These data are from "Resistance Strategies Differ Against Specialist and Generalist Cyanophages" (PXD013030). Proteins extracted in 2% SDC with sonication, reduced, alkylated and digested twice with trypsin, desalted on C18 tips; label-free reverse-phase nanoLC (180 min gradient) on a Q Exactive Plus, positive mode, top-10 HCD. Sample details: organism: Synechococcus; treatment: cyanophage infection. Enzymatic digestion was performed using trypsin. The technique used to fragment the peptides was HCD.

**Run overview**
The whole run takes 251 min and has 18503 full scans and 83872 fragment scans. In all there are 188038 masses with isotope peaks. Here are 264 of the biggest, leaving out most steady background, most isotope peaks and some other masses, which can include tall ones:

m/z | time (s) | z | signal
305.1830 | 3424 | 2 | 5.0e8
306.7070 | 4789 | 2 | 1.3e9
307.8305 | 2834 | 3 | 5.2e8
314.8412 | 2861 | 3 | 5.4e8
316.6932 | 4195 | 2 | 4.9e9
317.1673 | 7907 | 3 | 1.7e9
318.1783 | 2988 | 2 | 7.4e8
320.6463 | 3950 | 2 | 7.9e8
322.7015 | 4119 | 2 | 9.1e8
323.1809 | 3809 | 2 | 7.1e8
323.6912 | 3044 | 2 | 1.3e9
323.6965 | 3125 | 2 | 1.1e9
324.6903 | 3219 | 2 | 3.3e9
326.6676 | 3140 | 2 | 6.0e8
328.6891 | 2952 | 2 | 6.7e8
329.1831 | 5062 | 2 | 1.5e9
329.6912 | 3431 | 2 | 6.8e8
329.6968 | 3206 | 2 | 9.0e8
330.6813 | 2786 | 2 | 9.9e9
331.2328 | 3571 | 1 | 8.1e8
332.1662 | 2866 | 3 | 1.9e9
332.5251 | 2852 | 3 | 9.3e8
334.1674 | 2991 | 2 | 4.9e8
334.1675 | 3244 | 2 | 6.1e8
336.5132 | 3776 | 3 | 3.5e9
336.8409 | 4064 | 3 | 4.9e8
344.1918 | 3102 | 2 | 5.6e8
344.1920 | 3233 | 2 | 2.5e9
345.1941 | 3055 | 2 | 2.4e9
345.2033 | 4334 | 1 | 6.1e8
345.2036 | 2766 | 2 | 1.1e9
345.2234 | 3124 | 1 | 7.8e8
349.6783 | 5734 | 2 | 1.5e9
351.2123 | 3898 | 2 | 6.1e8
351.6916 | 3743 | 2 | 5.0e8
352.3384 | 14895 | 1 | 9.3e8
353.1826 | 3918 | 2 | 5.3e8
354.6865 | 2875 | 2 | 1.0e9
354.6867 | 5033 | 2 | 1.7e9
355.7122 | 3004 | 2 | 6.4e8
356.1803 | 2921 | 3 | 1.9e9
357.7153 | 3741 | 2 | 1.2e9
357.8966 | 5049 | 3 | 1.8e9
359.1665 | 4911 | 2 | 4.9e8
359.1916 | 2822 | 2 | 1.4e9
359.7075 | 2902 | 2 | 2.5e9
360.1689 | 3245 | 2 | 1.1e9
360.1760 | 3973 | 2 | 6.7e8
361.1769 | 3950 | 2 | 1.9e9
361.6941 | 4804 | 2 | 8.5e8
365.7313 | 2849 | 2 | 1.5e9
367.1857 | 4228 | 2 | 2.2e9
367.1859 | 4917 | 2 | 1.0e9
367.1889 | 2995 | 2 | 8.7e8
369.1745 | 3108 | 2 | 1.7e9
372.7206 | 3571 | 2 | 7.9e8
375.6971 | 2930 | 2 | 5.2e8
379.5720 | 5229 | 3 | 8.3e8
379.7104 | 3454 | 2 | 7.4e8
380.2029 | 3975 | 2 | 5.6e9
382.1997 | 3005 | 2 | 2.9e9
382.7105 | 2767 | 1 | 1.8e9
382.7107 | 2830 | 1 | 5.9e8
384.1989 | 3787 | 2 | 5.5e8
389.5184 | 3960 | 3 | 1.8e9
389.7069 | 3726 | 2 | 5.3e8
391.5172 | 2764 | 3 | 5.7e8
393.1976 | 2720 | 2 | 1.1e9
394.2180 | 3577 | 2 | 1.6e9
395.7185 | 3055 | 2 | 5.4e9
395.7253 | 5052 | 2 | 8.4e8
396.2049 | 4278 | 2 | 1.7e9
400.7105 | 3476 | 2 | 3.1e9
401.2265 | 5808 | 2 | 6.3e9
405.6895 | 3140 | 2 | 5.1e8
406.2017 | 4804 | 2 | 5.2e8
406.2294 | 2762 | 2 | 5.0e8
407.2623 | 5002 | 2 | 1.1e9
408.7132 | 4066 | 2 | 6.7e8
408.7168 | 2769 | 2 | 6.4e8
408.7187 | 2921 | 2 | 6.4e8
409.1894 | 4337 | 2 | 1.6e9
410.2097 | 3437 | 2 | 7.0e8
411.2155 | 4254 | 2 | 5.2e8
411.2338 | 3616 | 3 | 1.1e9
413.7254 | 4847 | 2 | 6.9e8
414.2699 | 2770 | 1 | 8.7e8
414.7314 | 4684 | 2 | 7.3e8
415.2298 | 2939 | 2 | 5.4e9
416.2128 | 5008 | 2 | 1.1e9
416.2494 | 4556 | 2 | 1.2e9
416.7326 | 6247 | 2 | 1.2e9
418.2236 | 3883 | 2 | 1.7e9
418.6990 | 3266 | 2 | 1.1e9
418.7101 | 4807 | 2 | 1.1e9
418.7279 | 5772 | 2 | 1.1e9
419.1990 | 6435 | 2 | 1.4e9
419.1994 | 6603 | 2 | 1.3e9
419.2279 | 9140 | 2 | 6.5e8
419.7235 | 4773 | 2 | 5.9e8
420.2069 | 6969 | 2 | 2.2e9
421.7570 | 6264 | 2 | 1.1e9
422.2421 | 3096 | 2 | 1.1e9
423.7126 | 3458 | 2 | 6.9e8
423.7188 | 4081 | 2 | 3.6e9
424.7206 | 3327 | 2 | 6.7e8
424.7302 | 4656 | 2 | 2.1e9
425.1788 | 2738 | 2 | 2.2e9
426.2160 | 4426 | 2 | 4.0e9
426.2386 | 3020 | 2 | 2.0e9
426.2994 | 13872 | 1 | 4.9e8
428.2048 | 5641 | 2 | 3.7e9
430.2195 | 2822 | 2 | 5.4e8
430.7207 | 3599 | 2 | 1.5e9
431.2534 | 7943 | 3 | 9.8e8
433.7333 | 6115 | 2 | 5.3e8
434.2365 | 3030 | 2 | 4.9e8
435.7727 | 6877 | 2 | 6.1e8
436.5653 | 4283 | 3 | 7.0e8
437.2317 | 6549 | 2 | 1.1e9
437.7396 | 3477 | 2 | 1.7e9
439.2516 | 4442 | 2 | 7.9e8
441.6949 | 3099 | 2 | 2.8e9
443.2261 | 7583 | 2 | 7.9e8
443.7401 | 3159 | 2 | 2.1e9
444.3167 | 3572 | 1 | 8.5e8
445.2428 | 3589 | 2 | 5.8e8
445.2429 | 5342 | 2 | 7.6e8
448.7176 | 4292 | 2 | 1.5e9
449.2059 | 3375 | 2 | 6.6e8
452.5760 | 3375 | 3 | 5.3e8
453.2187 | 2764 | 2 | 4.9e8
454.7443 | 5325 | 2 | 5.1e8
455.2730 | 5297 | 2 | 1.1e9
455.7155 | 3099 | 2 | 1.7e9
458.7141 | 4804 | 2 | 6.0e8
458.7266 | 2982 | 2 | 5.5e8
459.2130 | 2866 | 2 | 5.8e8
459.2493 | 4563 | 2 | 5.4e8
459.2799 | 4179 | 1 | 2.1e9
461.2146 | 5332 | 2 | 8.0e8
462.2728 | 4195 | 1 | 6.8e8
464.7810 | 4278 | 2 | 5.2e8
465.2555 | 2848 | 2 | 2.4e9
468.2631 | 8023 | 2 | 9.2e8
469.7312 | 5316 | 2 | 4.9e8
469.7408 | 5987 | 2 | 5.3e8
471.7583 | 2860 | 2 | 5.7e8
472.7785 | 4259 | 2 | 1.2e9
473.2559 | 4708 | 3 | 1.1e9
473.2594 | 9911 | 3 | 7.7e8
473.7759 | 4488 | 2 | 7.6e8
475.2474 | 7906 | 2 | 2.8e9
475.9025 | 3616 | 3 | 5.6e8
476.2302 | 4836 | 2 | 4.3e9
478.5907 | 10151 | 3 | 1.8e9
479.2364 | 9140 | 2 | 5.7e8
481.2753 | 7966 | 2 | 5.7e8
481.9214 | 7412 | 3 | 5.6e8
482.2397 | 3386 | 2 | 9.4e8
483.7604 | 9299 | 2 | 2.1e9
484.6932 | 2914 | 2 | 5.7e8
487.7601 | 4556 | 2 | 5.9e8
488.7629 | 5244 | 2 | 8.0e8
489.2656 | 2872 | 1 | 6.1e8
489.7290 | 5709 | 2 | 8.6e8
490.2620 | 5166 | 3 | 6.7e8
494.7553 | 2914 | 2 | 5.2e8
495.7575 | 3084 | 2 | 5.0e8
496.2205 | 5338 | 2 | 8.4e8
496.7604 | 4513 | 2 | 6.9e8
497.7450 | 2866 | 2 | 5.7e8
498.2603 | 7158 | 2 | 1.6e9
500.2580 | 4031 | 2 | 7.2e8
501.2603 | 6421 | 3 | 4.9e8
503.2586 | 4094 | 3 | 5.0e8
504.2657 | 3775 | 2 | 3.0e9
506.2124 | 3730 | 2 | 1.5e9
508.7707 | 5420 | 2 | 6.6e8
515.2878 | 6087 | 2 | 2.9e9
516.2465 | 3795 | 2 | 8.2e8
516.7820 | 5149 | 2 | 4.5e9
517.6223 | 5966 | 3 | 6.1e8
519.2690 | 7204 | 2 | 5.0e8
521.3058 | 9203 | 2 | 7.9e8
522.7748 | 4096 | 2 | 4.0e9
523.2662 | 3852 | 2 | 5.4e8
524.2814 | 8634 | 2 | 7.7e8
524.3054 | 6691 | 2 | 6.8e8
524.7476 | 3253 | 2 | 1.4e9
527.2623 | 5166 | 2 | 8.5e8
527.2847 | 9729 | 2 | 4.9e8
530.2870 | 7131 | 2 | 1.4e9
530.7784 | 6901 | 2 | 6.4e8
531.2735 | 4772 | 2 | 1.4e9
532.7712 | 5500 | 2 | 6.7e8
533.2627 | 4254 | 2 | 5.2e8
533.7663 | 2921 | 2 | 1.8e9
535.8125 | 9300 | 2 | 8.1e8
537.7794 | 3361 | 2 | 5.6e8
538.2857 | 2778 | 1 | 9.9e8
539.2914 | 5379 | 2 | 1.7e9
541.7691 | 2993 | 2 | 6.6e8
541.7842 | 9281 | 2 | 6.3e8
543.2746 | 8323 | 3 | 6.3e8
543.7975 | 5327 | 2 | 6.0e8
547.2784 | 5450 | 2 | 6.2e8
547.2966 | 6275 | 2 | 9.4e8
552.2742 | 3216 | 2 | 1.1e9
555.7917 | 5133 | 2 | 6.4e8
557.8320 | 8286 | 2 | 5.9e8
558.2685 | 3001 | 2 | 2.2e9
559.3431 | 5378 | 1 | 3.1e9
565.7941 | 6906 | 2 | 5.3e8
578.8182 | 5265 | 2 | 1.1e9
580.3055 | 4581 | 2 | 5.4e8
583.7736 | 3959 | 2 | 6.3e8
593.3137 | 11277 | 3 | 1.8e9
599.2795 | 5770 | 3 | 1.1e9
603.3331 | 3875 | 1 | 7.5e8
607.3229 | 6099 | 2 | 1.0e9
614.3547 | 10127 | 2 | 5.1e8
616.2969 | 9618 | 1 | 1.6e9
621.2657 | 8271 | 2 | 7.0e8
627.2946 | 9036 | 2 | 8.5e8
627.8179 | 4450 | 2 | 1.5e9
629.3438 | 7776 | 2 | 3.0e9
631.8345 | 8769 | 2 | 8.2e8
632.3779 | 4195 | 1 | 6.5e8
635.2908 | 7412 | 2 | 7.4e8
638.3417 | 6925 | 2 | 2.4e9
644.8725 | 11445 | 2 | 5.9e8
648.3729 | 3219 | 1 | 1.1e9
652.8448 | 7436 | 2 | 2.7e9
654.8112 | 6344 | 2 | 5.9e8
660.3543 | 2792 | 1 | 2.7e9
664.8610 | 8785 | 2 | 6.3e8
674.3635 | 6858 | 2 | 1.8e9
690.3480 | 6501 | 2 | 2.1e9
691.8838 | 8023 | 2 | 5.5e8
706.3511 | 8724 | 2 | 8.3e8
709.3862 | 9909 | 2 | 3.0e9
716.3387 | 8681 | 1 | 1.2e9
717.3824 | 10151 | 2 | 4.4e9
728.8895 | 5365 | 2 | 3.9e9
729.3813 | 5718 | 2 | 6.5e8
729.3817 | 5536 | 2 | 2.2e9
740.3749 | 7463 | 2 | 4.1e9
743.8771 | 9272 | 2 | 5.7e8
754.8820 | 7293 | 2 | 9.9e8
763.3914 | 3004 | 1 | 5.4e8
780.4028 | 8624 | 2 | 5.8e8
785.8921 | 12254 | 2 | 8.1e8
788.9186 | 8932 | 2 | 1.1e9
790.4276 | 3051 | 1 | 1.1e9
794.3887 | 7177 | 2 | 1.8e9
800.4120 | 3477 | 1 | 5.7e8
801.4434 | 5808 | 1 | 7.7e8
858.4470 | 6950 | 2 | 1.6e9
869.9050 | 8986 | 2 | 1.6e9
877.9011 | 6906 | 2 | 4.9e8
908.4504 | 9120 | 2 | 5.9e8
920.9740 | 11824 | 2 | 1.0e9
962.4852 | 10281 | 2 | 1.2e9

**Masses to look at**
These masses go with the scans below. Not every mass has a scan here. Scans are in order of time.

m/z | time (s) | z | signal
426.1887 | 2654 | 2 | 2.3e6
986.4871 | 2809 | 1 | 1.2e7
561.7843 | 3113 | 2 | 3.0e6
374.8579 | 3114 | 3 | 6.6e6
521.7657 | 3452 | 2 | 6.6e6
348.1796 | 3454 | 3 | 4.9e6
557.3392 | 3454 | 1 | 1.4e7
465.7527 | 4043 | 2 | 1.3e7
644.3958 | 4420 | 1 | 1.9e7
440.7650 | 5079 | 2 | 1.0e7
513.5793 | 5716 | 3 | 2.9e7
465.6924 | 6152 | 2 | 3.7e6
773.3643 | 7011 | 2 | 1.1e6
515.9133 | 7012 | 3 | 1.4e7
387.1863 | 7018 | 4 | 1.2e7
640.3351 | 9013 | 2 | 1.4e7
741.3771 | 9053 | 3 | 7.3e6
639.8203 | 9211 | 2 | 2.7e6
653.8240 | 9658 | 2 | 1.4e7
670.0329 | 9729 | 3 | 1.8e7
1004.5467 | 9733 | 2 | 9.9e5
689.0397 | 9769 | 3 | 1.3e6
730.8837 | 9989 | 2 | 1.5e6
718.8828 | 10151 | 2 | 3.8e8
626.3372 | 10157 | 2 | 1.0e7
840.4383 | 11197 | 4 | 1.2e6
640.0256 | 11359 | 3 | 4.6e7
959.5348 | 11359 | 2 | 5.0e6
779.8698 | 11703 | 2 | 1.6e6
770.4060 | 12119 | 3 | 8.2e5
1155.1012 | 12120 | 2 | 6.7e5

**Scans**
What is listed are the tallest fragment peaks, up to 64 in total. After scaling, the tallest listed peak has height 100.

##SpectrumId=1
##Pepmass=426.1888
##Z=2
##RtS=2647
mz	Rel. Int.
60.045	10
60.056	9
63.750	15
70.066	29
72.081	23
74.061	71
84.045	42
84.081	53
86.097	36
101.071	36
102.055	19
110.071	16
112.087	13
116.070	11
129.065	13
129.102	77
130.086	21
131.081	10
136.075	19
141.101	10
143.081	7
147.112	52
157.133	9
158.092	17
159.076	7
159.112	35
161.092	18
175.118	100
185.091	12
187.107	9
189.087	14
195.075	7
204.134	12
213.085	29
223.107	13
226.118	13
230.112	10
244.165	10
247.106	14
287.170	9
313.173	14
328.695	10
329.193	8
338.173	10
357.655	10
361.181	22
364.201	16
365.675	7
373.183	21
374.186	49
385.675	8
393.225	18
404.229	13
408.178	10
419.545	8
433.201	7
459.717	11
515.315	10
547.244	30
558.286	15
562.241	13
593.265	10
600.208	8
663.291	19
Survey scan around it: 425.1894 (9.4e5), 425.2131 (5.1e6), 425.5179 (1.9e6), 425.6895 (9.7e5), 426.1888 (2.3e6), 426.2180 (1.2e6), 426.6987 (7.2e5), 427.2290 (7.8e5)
Assigned peaks:
175.118,y1
433.201,y3
562.241,y4
663.291,y5
189.087,b2
158.092,y1-NH3
74.061,a1
161.092,a2
60.045,S immonium
84.045,E-H2O immonium
102.055,E immonium
112.087,R-NH3 immonium
Candidate: TSTEEER - 99%

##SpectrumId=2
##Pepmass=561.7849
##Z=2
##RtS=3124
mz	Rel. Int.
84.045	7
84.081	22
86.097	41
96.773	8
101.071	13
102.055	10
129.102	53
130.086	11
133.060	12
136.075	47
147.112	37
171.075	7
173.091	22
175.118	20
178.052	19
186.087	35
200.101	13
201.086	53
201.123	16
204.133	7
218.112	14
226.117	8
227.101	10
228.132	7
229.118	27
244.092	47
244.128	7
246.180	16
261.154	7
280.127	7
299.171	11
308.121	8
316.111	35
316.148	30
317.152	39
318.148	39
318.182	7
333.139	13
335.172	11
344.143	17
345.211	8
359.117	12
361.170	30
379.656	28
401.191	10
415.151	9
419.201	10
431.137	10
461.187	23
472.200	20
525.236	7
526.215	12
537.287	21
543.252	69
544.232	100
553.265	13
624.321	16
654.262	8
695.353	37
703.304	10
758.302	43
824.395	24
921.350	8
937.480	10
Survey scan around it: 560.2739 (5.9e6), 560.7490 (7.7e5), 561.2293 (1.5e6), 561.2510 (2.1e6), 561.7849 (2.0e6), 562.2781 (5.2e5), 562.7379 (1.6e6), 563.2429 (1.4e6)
Assigned peaks:
175.118,y1
537.287,y4
624.321,y5
695.353,y6
824.395,y7
937.480,y8
186.087,b2
299.171,b3
553.265,prec-NH3++
84.045,E-H2O immonium
86.097,L/I immonium
101.071,Q immonium
102.055,E immonium
Candidate: ANLEASPHQR - 99%

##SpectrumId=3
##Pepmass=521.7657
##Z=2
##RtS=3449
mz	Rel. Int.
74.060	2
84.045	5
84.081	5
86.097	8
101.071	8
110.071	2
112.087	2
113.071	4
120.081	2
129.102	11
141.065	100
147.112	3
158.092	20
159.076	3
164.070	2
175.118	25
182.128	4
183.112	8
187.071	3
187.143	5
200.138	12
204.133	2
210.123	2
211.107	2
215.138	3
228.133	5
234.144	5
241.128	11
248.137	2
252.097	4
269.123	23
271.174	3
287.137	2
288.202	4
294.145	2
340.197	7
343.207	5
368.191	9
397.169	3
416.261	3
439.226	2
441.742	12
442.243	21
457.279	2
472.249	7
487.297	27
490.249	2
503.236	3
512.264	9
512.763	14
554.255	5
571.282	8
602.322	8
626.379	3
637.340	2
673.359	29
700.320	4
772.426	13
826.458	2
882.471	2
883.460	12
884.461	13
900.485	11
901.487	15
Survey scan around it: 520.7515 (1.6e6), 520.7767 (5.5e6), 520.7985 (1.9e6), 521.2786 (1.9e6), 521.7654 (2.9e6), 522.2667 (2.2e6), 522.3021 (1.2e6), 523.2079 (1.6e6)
Assigned peaks:
175.118,y1
343.207,y3
472.249,y4
294.145,y5++
571.282,b5
700.320,b6
158.092,y1-NH3
439.226,b4-NH3
554.255,b5-NH3
512.763,prec-H2O++
84.045,E-H2O immonium
86.097,L/I immonium
112.087,R-NH3 immonium
Candidate: RDAIDEPAR - 98%

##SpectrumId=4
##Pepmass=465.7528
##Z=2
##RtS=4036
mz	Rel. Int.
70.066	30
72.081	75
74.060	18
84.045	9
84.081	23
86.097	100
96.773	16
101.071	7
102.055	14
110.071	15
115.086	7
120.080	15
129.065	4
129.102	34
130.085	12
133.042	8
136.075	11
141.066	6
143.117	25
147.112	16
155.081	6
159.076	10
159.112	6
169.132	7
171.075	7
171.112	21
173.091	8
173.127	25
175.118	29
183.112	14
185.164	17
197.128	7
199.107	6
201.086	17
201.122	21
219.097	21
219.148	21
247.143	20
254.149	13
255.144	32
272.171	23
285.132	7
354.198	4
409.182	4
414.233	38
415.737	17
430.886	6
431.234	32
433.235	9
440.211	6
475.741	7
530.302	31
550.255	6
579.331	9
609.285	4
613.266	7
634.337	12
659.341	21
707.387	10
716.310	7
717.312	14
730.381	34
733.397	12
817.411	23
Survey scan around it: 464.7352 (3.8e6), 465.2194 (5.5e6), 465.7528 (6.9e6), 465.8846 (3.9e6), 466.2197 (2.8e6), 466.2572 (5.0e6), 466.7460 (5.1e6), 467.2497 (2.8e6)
Assigned peaks:
175.118,y1
431.234,y4
530.302,y5
659.341,y6
730.381,y7
817.411,y8
201.122,b2
183.112,b2-H2O
254.149,b3-H2O
173.127,a2
72.081,V immonium
84.045,E-H2O immonium
86.097,L/I immonium
101.071,Q immonium
102.055,E immonium
Candidate: LSAEVGQAR - 99%

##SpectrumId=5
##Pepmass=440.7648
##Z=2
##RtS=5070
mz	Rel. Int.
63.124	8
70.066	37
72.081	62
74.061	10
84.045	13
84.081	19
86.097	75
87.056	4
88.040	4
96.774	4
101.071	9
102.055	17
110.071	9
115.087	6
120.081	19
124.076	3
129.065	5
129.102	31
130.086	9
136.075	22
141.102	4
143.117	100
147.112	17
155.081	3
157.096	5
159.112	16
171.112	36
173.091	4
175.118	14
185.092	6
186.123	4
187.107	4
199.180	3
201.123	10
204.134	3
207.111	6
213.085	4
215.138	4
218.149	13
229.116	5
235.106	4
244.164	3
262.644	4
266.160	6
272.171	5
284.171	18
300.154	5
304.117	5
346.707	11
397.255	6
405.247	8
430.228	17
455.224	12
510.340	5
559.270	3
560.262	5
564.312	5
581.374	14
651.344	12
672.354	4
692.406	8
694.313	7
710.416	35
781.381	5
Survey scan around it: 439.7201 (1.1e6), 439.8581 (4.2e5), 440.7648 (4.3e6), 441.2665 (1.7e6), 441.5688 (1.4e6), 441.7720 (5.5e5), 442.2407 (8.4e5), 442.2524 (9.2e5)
Assigned peaks:
147.112,y1
284.171,y2
397.255,y3
510.340,y4
581.374,y5
710.416,y6
405.247,y7++
171.112,b2
300.154,b3
129.102,y1-H2O
130.086,y1-NH3
266.160,y2-H2O
692.406,y6-H2O
346.707,y6-H2O++
143.117,a2
201.123,internal VE-CO
229.116,internal VE
72.081,V immonium
84.045,E-H2O immonium
84.081,K-NH3 immonium
86.097,L/I immonium
102.055,E immonium
110.071,H immonium
Candidate: AVEALLHK - 99%

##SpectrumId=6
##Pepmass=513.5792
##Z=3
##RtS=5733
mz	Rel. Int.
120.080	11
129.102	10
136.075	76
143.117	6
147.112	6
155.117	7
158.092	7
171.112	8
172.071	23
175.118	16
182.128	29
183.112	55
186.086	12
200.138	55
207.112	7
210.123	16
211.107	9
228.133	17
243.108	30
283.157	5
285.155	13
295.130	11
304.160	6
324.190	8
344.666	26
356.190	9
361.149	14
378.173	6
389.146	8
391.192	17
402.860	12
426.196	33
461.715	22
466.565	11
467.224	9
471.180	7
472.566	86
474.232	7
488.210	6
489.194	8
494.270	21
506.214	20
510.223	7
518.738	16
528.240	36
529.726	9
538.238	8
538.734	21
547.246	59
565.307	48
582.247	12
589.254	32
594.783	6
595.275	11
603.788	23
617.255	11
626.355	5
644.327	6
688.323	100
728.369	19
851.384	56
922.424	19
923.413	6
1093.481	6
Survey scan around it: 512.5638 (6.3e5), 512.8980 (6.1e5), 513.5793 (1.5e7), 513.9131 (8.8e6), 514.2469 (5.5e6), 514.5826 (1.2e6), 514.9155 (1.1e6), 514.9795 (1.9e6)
Assigned peaks:
175.118,y1
304.160,y2
391.192,y3
506.214,y4
228.133,b2
158.092,y1-NH3
488.210,y4-H2O
489.194,y4-NH3
210.123,b2-H2O
211.107,b2-NH3
324.190,b3-NH3
494.270,b5-H2O
565.307,b6-H2O
728.369,b7-H2O
200.138,a2
243.108,internal GNA
285.155,internal LGN
356.190,internal LGNA
136.075,Y immonium
Candidate: QVLGNAYVM(cam)DSER - 40%; or none of these - 60%

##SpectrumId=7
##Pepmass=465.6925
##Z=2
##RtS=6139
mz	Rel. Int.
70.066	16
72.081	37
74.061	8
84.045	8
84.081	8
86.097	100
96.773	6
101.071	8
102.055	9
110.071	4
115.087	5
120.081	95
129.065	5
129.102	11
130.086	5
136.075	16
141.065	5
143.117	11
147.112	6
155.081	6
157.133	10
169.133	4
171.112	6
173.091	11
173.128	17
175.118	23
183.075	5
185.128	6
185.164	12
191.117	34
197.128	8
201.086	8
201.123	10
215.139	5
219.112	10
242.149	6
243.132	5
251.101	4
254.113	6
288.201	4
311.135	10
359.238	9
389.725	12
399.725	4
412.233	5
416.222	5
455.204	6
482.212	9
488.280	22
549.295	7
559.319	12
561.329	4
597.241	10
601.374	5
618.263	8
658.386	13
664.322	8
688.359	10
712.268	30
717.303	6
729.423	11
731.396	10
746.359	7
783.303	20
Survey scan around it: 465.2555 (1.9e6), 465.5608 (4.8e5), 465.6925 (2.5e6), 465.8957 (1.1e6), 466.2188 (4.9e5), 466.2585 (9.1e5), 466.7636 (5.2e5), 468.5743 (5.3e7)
Assigned peaks:
175.118,y1
482.212,y3
597.241,y4
712.268,y5
783.303,y6
219.112,b2
191.117,a2
120.081,F immonium
Candidate: FADDC(cam)FR - 99%

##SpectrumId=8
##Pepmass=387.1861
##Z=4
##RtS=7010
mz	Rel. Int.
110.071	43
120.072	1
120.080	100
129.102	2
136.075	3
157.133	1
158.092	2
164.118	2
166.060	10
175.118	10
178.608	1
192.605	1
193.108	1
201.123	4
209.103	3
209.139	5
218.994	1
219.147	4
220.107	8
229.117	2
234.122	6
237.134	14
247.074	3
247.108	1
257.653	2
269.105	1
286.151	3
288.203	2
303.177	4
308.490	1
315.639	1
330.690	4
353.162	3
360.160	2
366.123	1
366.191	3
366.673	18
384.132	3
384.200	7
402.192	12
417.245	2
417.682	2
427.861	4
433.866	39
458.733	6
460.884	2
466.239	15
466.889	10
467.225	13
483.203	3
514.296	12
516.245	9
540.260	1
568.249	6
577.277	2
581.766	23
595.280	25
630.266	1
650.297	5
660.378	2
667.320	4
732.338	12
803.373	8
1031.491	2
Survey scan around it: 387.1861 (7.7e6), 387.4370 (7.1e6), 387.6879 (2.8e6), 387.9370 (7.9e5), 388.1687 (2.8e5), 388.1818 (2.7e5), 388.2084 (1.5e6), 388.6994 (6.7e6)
Assigned peaks:
175.118,y1
303.177,y2
466.239,y3
595.280,y4
732.338,y5
366.673,y5++
803.373,y6
402.192,y6++
458.733,y7++
1031.491,y8
516.245,y8++
581.766,y9++
650.297,y10++
433.866,y10+++
466.889,y11+++
384.200,b3
192.605,b3++
630.266,b5
315.639,b5++
158.092,y1-NH3
286.151,y2-NH3
366.191,b3-H2O
467.225,b8-H2O++
219.147,a2
201.123,internal DI-CO
209.103,internal AH
209.139,internal VH-CO
229.117,internal DI
237.134,internal VH
247.074,internal MD
269.105,internal HM
384.132,internal HMD
483.203,internal VHMD
110.071,H immonium
120.080,F immonium
136.075,Y immonium
Candidate: FVHMDIAHEYQR - 99%

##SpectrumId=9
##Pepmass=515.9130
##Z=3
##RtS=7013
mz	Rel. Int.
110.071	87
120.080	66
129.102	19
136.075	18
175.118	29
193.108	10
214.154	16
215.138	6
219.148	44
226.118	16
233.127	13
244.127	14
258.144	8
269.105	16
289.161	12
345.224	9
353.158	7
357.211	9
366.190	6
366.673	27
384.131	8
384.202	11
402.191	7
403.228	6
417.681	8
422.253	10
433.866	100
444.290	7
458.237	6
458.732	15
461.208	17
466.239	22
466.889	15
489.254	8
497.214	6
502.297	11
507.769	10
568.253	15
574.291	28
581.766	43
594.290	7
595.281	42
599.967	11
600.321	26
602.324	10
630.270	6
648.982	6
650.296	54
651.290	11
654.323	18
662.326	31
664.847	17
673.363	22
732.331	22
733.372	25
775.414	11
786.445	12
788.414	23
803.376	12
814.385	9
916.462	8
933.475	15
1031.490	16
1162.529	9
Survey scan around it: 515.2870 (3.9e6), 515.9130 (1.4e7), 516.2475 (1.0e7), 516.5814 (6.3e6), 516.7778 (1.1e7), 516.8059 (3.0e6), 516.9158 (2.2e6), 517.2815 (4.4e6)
Same neutral mass as scan 8, in a different charge state and at about the same time. The peaks in common include scan 8's y6, y6++, y7++, y8, y9++, y10++, y10+++ and y11+++.
Assigned peaks:
175.118,y1
466.239,y3
595.281,y4
732.331,y5
366.673,y5++
803.376,y6
402.191,y6++
916.462,y7
458.732,y7++
1031.490,y8
1162.529,y9
581.766,y9++
650.296,y10++
433.866,y10+++
466.889,y11+++
384.202,b3
630.270,b5
814.385,b7
366.190,b3-H2O
219.148,a2
269.105,internal HM
384.131,internal HMD
497.214,internal HMDI
110.071,H immonium
120.080,F immonium
136.075,Y immonium
Candidate: FVHMDIAHEYQR - 99%

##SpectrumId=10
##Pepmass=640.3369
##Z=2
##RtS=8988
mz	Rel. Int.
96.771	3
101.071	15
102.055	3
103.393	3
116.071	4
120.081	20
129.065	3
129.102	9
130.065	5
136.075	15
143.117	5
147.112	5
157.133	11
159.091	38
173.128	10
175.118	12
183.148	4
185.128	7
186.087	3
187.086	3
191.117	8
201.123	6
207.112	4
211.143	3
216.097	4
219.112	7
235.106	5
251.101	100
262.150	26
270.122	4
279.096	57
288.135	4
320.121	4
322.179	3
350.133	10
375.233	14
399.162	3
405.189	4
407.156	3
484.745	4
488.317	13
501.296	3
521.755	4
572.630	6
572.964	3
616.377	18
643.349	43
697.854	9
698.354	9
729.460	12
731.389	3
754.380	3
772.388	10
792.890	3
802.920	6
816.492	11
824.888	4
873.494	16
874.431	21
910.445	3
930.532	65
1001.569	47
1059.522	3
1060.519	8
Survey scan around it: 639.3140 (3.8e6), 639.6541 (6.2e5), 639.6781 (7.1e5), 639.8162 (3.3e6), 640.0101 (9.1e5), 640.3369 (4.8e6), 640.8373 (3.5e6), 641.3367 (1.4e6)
Assigned peaks:
175.118,y1
262.150,y2
375.233,y3
488.317,y4
616.377,y5
729.460,y6
816.492,y7
930.532,y9
1001.569,y10
501.296,y10++
279.096,b2
350.133,b3
407.156,b4
251.101,a2
129.065,internal AG
173.128,internal SL-CO
186.087,internal AGG
201.123,internal SL
207.112,internal YA-CO
235.106,internal YA
101.071,Q immonium
136.075,Y immonium
Candidate: DYAGGSLQLISR - 99%

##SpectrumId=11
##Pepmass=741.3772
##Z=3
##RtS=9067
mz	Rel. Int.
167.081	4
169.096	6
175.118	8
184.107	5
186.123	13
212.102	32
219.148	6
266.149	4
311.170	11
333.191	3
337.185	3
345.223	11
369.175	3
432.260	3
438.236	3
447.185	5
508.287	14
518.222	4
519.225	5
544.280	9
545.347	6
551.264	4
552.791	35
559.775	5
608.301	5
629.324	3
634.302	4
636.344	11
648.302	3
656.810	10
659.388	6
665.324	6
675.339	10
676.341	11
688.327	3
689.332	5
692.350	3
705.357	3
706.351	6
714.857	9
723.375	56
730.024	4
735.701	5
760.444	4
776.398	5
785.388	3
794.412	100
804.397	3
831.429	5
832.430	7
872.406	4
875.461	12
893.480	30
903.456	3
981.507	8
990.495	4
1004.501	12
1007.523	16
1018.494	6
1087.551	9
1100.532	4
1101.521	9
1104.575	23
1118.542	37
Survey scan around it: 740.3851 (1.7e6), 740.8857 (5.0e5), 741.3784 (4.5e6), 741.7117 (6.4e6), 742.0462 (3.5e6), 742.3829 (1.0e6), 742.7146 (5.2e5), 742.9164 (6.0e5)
Assigned peaks:
175.118,y1
345.223,y3
508.287,y4
636.344,y5
723.375,y6
794.412,y7
893.480,y8
1007.523,y9
1104.575,y10
552.791,y10++
432.260,b3
545.347,b4
659.388,b5
875.461,b7
438.236,b7++
1004.501,b8
1118.542,b9
559.775,b9++
608.301,b10++
665.324,b11++
714.857,b12++
706.351,y6-NH3
776.398,y7-H2O
990.495,y9-NH3
1087.551,y10-NH3
544.280,y10-NH3++
1100.532,b9-H2O
1101.521,b9-NH3
551.264,b9-NH3++
656.810,b11-NH3++
219.148,a2
735.701,prec-NH3+++
184.107,internal NP-CO
212.102,internal NP
311.170,internal PNV
333.191,internal FK(cam)
Candidate: VFK(cam)LNTDENPNVASQYGIR - 50%; or (cam)-VFKLNTDENPNVASQYGIR - 20%; or none of these - 30%
The peaks do not settle the modification site.

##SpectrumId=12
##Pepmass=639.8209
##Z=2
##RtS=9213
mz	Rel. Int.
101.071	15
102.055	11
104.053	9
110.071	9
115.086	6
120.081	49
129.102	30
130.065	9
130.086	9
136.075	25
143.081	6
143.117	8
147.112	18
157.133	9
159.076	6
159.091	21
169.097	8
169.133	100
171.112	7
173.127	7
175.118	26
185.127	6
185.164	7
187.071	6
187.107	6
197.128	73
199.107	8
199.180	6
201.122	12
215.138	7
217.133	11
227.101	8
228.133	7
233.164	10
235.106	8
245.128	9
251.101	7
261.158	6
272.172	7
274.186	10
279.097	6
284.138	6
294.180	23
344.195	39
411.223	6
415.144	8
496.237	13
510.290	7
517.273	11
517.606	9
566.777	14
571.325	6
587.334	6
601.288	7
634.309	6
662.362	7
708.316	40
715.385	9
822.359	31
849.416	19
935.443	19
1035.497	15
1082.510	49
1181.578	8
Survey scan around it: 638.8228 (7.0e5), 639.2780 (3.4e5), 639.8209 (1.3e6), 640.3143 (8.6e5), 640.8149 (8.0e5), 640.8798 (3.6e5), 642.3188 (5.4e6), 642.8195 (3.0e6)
Assigned peaks:
147.112,y1
294.180,y2
496.237,y4
708.316,y6
822.359,y7
935.443,y8
1082.510,y9
1181.578,y10
197.128,b2
344.195,b3
571.325,b5
129.102,y1-H2O
130.086,y1-NH3
169.133,a2
228.133,internal IN
233.164,internal FI-CO
261.158,internal FI
415.144,internal PDSD
120.081,F immonium
Candidate: PVFINPDSDFK - 99%

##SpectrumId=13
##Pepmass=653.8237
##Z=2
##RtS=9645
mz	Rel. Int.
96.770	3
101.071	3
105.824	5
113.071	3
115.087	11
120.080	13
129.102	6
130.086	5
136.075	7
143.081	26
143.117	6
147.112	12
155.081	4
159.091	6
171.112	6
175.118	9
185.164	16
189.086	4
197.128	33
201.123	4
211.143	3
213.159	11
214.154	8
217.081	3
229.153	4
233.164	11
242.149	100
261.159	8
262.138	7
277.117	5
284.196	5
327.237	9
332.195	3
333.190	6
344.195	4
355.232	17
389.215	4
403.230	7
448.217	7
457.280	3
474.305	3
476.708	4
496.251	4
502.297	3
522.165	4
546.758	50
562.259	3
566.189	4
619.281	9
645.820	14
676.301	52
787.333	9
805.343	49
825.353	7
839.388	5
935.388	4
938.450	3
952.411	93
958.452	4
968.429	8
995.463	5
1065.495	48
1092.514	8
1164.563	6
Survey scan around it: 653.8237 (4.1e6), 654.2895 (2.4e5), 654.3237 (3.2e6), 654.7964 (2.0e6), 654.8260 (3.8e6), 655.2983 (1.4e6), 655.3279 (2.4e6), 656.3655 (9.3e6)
Assigned peaks:
147.112,y1
262.138,y2
448.217,y3
562.259,y4
619.281,y5
676.301,y6
805.343,y7
952.411,y8
476.708,y8++
1065.495,y9
1164.563,y10
143.081,b2
242.149,b3
355.232,b4
502.297,b5
129.102,y1-H2O
130.086,y1-NH3
787.333,y7-H2O
935.388,y8-NH3
115.087,a2
214.154,a3
327.237,a4
474.305,a5
143.117,internal AV-CO
171.112,internal AV
185.164,internal VL-CO
213.159,internal VL
233.164,internal LF-CO
261.159,internal LF
277.117,internal FE
284.196,internal AVL
120.080,F immonium
159.091,W immonium
Candidate: AAVLFEGGNWDK - 99%

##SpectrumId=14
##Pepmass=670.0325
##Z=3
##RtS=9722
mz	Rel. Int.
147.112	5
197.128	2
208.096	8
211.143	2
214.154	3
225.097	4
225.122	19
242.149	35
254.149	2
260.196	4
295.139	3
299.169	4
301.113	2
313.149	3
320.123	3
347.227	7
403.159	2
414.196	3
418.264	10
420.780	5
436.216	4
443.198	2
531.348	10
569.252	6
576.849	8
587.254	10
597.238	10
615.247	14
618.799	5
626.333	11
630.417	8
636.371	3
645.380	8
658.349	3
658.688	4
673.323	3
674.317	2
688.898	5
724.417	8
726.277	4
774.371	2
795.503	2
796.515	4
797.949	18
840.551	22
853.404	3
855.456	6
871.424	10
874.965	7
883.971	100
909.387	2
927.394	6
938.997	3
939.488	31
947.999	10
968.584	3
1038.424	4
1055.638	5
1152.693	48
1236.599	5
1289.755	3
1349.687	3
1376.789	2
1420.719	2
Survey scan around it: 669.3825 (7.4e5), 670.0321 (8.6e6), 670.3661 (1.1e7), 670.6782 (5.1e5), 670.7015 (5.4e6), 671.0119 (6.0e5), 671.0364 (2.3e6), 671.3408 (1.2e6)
Assigned peaks:
147.112,y1
260.196,y2
347.227,y3
418.264,y4
531.348,y5
630.417,y6
840.551,y8
420.780,y8++
1055.638,y10
1152.693,y11
576.849,y11++
1289.755,y12
645.380,y12++
1376.789,y13
688.898,y13++
724.417,y14++
797.949,y15++
855.456,y16++
883.971,y17++
947.999,y18++
242.149,b2
299.169,b3
414.196,b4
636.371,y12-H2O++
938.997,y18-H2O++
939.488,y18-NH3++
225.122,b2-NH3
214.154,a2
211.143,internal PL
225.097,internal SH
295.139,internal PSQ-H2O
301.113,internal QGD
313.149,internal PSQ
320.123,internal GDF
443.198,internal FASH
Candidate: LQGDFASHPSQPLVIASLK - 99%

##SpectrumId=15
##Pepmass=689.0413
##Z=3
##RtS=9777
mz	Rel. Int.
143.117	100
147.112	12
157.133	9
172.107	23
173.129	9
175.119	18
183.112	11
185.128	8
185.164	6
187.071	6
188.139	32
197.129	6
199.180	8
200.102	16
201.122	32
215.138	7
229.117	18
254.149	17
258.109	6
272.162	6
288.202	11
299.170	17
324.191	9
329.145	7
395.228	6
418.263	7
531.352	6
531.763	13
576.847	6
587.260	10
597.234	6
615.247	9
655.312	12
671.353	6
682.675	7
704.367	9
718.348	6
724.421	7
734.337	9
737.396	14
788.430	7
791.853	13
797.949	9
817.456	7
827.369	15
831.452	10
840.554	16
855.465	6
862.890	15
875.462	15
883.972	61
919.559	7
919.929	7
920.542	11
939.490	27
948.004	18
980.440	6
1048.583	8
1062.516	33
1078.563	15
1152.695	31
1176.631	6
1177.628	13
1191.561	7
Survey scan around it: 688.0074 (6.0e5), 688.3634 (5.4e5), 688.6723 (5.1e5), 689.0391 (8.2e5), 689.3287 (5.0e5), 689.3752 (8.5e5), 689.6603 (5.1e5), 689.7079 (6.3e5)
Compared with scan 14, this peptide measures about 57.03 Da heavier. The peaks in common include that scan's y8, y11, y11++, y14++, y15++, y16++, y17++ and y18++. Moved by the same mass: that scan's b2 to 299.170.
Assigned peaks:
147.112,y1
418.263,y4
531.352,y5
840.554,y8
1152.695,y11
576.847,y11++
724.421,y14++
797.949,y15++
855.465,y16++
883.972,y17++
948.004,y18++
299.170,b2
718.348,b13++
201.122,y4-NH3++
875.462,y17-NH3++
939.490,y18-NH3++
143.117,a1
157.133,internal IA-CO
185.128,internal IA
Candidate: (cam)-LQGDFASHPSQPLVIASLK - 80%; or none of these - 20%

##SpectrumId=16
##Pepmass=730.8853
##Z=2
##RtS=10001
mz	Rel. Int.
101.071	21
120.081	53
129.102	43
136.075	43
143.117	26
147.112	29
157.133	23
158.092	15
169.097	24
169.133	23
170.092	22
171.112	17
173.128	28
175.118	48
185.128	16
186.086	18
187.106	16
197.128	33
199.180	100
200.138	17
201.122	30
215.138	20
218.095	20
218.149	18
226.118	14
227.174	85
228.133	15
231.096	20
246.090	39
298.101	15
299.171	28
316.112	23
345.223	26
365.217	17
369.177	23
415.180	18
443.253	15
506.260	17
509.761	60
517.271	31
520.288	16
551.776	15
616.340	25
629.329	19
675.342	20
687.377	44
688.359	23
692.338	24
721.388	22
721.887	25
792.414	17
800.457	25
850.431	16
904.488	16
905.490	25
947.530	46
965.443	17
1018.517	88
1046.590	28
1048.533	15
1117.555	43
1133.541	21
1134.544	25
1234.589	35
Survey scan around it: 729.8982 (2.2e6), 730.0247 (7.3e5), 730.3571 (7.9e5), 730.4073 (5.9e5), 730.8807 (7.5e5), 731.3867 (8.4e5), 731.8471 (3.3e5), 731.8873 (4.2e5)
Assigned peaks:
147.112,y1
218.149,y2
721.388,y7
850.431,y8
1018.517,y10
509.761,y10++
1133.541,y11
1234.589,y12
227.174,b2
443.253,b4
129.102,y1-H2O
200.138,y2-H2O
201.122,y2-NH3
199.180,a2
721.887,prec-H2O++
369.177,internal PAEA
120.081,F immonium
1134.544,y11 isotope
Candidate: LLTDPAEAADFVAK - 99%

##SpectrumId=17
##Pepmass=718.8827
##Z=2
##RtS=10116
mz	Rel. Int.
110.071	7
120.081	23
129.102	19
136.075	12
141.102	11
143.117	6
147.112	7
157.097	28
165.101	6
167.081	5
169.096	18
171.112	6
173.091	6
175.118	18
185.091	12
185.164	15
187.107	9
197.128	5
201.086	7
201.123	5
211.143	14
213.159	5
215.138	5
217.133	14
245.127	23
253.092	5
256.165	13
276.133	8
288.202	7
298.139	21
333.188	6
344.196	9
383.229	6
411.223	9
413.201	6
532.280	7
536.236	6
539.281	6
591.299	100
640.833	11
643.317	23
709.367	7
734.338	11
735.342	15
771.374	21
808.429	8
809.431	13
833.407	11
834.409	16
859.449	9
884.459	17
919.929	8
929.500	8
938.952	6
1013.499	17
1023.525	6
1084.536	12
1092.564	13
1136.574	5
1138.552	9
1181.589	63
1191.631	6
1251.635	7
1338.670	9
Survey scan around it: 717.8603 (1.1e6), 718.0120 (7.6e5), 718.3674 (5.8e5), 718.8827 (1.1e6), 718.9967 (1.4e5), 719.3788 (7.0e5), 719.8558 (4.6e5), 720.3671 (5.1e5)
Assigned peaks:
175.118,y1
643.317,y5
771.374,y6
884.459,y7
1013.499,y8
1084.536,y9
1181.589,y10
591.299,y10++
640.833,y11++
157.097,b2
256.165,b3
129.102,a2
141.102,internal PA-CO
169.096,internal PA
173.091,internal AE-CO
197.128,internal VP
201.086,internal AE
298.139,internal PAE
411.223,internal PAEL
539.281,internal PAELQ
120.081,F immonium
136.075,Y immonium
Candidate: GVVPAELQGTFYR - 99%

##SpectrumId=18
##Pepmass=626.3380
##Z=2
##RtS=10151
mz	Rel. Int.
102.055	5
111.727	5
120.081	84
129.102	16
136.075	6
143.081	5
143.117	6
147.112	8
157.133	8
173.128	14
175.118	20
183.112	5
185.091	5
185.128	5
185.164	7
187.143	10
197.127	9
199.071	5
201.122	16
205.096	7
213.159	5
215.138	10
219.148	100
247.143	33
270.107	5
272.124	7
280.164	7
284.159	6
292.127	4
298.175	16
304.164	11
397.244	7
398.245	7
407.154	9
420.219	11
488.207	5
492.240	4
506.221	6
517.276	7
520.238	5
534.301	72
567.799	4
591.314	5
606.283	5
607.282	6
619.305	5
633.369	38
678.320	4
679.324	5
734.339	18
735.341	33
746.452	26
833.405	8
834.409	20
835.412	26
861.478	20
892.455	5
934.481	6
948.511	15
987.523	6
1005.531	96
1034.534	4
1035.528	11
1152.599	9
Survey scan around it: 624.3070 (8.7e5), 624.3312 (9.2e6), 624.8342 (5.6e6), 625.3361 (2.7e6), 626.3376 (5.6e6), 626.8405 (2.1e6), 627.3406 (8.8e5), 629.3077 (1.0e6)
Assigned peaks:
175.118,y1
1005.531,y8
1152.599,y9
247.143,b2
948.511,b8
987.523,y8-H2O
567.799,y9-H2O++
219.148,a2
102.055,E immonium
120.081,F immonium
Candidate: VFAFLELQER - 65%; or none of these - 35%

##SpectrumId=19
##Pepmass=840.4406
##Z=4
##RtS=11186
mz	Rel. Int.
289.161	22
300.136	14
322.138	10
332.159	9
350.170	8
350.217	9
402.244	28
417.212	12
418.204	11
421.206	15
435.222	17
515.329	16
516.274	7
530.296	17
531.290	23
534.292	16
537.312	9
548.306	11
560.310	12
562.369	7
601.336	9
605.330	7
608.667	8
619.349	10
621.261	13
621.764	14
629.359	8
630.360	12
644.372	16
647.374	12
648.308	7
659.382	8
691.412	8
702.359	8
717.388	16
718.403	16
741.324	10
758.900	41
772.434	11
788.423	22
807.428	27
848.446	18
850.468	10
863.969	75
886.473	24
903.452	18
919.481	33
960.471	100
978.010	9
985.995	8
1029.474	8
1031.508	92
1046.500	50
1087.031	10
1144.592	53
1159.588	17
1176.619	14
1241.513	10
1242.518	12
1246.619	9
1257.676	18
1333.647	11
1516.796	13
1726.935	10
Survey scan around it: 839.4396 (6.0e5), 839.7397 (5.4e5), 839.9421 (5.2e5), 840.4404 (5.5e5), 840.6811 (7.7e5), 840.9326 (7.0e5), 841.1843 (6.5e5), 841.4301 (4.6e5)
Assigned peaks:
289.161,y2
402.244,y3
515.329,y4
644.372,y5
772.434,y6
886.473,y7
1046.500,y8
1159.588,y9
1246.619,y10
1333.647,y11
350.217,b3
562.369,b5
691.412,b6
702.359,b12++
1516.796,b13
758.900,b13++
807.428,b14++
1726.935,b15
863.969,b15++
608.667,b16+++
978.010,b17++
435.222,y7-NH3++
1029.474,y8-NH3
300.136,internal PMA
Candidate: VLHLVEKPEQDDLPLPMASSLC(cam)NQEIINR - 90%

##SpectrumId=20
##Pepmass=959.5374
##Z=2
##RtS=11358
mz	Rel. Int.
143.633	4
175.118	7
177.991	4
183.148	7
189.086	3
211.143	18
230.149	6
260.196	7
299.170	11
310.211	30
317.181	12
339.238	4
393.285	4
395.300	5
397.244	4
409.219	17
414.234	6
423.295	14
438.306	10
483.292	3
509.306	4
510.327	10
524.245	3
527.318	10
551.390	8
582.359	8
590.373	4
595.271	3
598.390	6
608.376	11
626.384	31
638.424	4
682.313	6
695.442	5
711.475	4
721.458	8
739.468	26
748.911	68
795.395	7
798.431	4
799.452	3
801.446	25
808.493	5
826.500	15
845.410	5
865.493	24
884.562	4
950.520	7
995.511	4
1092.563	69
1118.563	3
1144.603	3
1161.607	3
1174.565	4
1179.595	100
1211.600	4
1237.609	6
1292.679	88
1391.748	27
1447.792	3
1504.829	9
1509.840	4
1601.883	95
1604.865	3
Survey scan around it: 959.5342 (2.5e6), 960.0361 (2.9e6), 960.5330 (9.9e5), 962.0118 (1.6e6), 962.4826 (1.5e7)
Assigned peaks:
175.118,y1
409.219,y3
524.245,y4
682.313,y6
795.395,y7
995.511,y9
1092.563,y10
1179.595,y11
1292.679,y12
1391.748,y13
1504.829,y14
1601.883,y15
801.446,y15++
865.493,y16++
189.086,b2
317.181,b3
414.234,b4
527.318,b5
626.384,b6
739.468,b7
826.500,b8
1509.840,b15
299.170,b3-H2O
509.306,b5-H2O
608.376,b6-H2O
721.458,b7-H2O
808.493,b8-H2O
598.390,a6
711.475,a7
950.520,prec-H2O++
183.148,internal PL-CO
211.143,internal PL
230.149,internal TK
310.211,internal PLV
339.238,internal KPL
397.244,internal VISP
423.295,internal PLVI
438.306,internal KPLV
510.327,internal PLVIS
Candidate: STKPLVISPSILSADFSR - 99%

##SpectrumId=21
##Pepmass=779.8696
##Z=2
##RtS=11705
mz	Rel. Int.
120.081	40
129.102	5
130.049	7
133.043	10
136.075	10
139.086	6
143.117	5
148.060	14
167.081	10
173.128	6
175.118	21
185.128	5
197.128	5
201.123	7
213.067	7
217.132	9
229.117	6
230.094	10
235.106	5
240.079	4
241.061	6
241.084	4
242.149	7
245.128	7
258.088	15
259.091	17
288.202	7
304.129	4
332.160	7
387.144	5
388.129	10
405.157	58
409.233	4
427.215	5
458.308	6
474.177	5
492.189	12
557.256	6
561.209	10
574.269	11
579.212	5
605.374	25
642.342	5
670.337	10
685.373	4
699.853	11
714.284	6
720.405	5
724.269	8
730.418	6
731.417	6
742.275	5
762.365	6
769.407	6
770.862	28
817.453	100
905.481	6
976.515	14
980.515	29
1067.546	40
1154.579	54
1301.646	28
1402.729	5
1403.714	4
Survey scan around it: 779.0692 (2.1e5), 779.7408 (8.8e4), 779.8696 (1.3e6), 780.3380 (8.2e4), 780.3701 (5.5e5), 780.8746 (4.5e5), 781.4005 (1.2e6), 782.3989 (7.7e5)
Assigned peaks:
175.118,y1
288.202,y2
458.308,y4
605.374,y5
720.405,y6
817.453,y7
409.233,y7++
980.515,y8
1067.546,y9
1154.579,y10
1301.646,y11
699.853,y12++
258.088,b2
405.157,b3
492.189,b4
240.079,b2-H2O
387.144,b3-H2O
474.177,b4-H2O
561.209,b5-H2O
724.269,b6-H2O
133.043,a1
230.094,a2
770.862,prec-H2O++
217.132,internal PF-CO
235.106,internal FS
245.128,internal PF
332.160,internal PFS
120.081,F immonium
136.075,Y immonium
Candidate: C(cam)PFSSYPDFAVLR - 99%

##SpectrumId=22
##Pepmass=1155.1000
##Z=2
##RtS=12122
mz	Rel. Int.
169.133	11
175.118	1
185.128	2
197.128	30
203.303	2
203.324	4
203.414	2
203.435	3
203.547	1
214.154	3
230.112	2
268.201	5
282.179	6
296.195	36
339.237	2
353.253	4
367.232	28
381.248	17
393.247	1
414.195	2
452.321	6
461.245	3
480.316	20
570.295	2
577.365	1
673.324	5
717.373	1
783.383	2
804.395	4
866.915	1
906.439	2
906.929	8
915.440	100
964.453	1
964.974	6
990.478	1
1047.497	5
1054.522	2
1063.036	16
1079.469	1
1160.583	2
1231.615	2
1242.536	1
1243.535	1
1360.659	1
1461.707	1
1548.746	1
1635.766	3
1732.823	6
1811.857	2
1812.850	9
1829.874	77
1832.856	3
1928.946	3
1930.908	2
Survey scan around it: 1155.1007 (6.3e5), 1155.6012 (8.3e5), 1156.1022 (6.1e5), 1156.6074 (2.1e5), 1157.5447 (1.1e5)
Assigned peaks:
230.112,y2
414.195,y4
570.295,y5
804.395,y7
990.478,y8
1047.497,y9
1160.583,y10
1231.615,y11
1360.659,y12
1461.707,y13
1548.746,y14
1635.766,y15
1732.823,y16
866.915,y16++
1829.874,y17
915.440,y17++
1928.946,y18
964.974,y18++
1063.036,y20++
185.128,b2
282.179,b3
381.248,b4
480.316,b5
577.365,b6
1811.857,y17-H2O
1812.850,y17-NH3
906.439,y17-H2O++
906.929,y17-NH3++
1054.522,y20-NH3++
353.253,a4
452.321,a5
169.133,internal PV-CO
197.128,internal PV
296.195,internal PVV
393.247,internal PVVP
Candidate: AIPVVPPSSTEALGWSFRPSPN - 99%

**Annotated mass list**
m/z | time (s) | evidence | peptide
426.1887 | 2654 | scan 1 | TSTEEER
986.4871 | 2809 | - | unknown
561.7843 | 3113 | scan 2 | ANLEASPHQR
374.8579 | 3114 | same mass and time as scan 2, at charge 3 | ANLEASPHQR
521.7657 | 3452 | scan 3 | RDAIDEPAR
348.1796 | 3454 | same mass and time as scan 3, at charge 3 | RDAIDEPAR
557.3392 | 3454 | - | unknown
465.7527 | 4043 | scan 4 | LSAEVGQAR
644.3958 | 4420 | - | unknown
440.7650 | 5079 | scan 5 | AVEALLHK
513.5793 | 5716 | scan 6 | QVLGNAYVM(cam)DSER (only a guess)
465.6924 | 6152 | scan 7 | FADDC(cam)FR
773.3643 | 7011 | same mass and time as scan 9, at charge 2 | FVHMDIAHEYQR
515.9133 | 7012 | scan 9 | FVHMDIAHEYQR
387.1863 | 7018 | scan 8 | FVHMDIAHEYQR
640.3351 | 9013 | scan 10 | DYAGGSLQLISR
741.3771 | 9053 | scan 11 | VFK(cam)LNTDENPNVASQYGIR (uncertain)
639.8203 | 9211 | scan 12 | PVFINPDSDFK
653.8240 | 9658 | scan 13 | AAVLFEGGNWDK
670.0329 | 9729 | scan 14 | LQGDFASHPSQPLVIASLK
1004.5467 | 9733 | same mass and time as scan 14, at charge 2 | LQGDFASHPSQPLVIASLK
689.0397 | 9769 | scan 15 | (cam)-LQGDFASHPSQPLVIASLK (uncertain)
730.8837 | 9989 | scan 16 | LLTDPAEAADFVAK
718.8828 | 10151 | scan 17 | GVVPAELQGTFYR
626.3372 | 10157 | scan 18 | VFAFLELQER (uncertain)
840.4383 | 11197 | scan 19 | VLHLVEKPEQDDLPLPMASSLC(cam)NQEIINR
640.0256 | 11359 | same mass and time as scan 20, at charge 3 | STKPLVISPSILSADFSR
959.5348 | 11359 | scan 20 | STKPLVISPSILSADFSR
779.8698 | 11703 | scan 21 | C(cam)PFSSYPDFAVLR
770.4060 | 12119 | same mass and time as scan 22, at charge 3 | AIPVVPPSSTEALGWSFRPSPN
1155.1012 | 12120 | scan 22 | AIPVVPPSSTEALGWSFRPSPN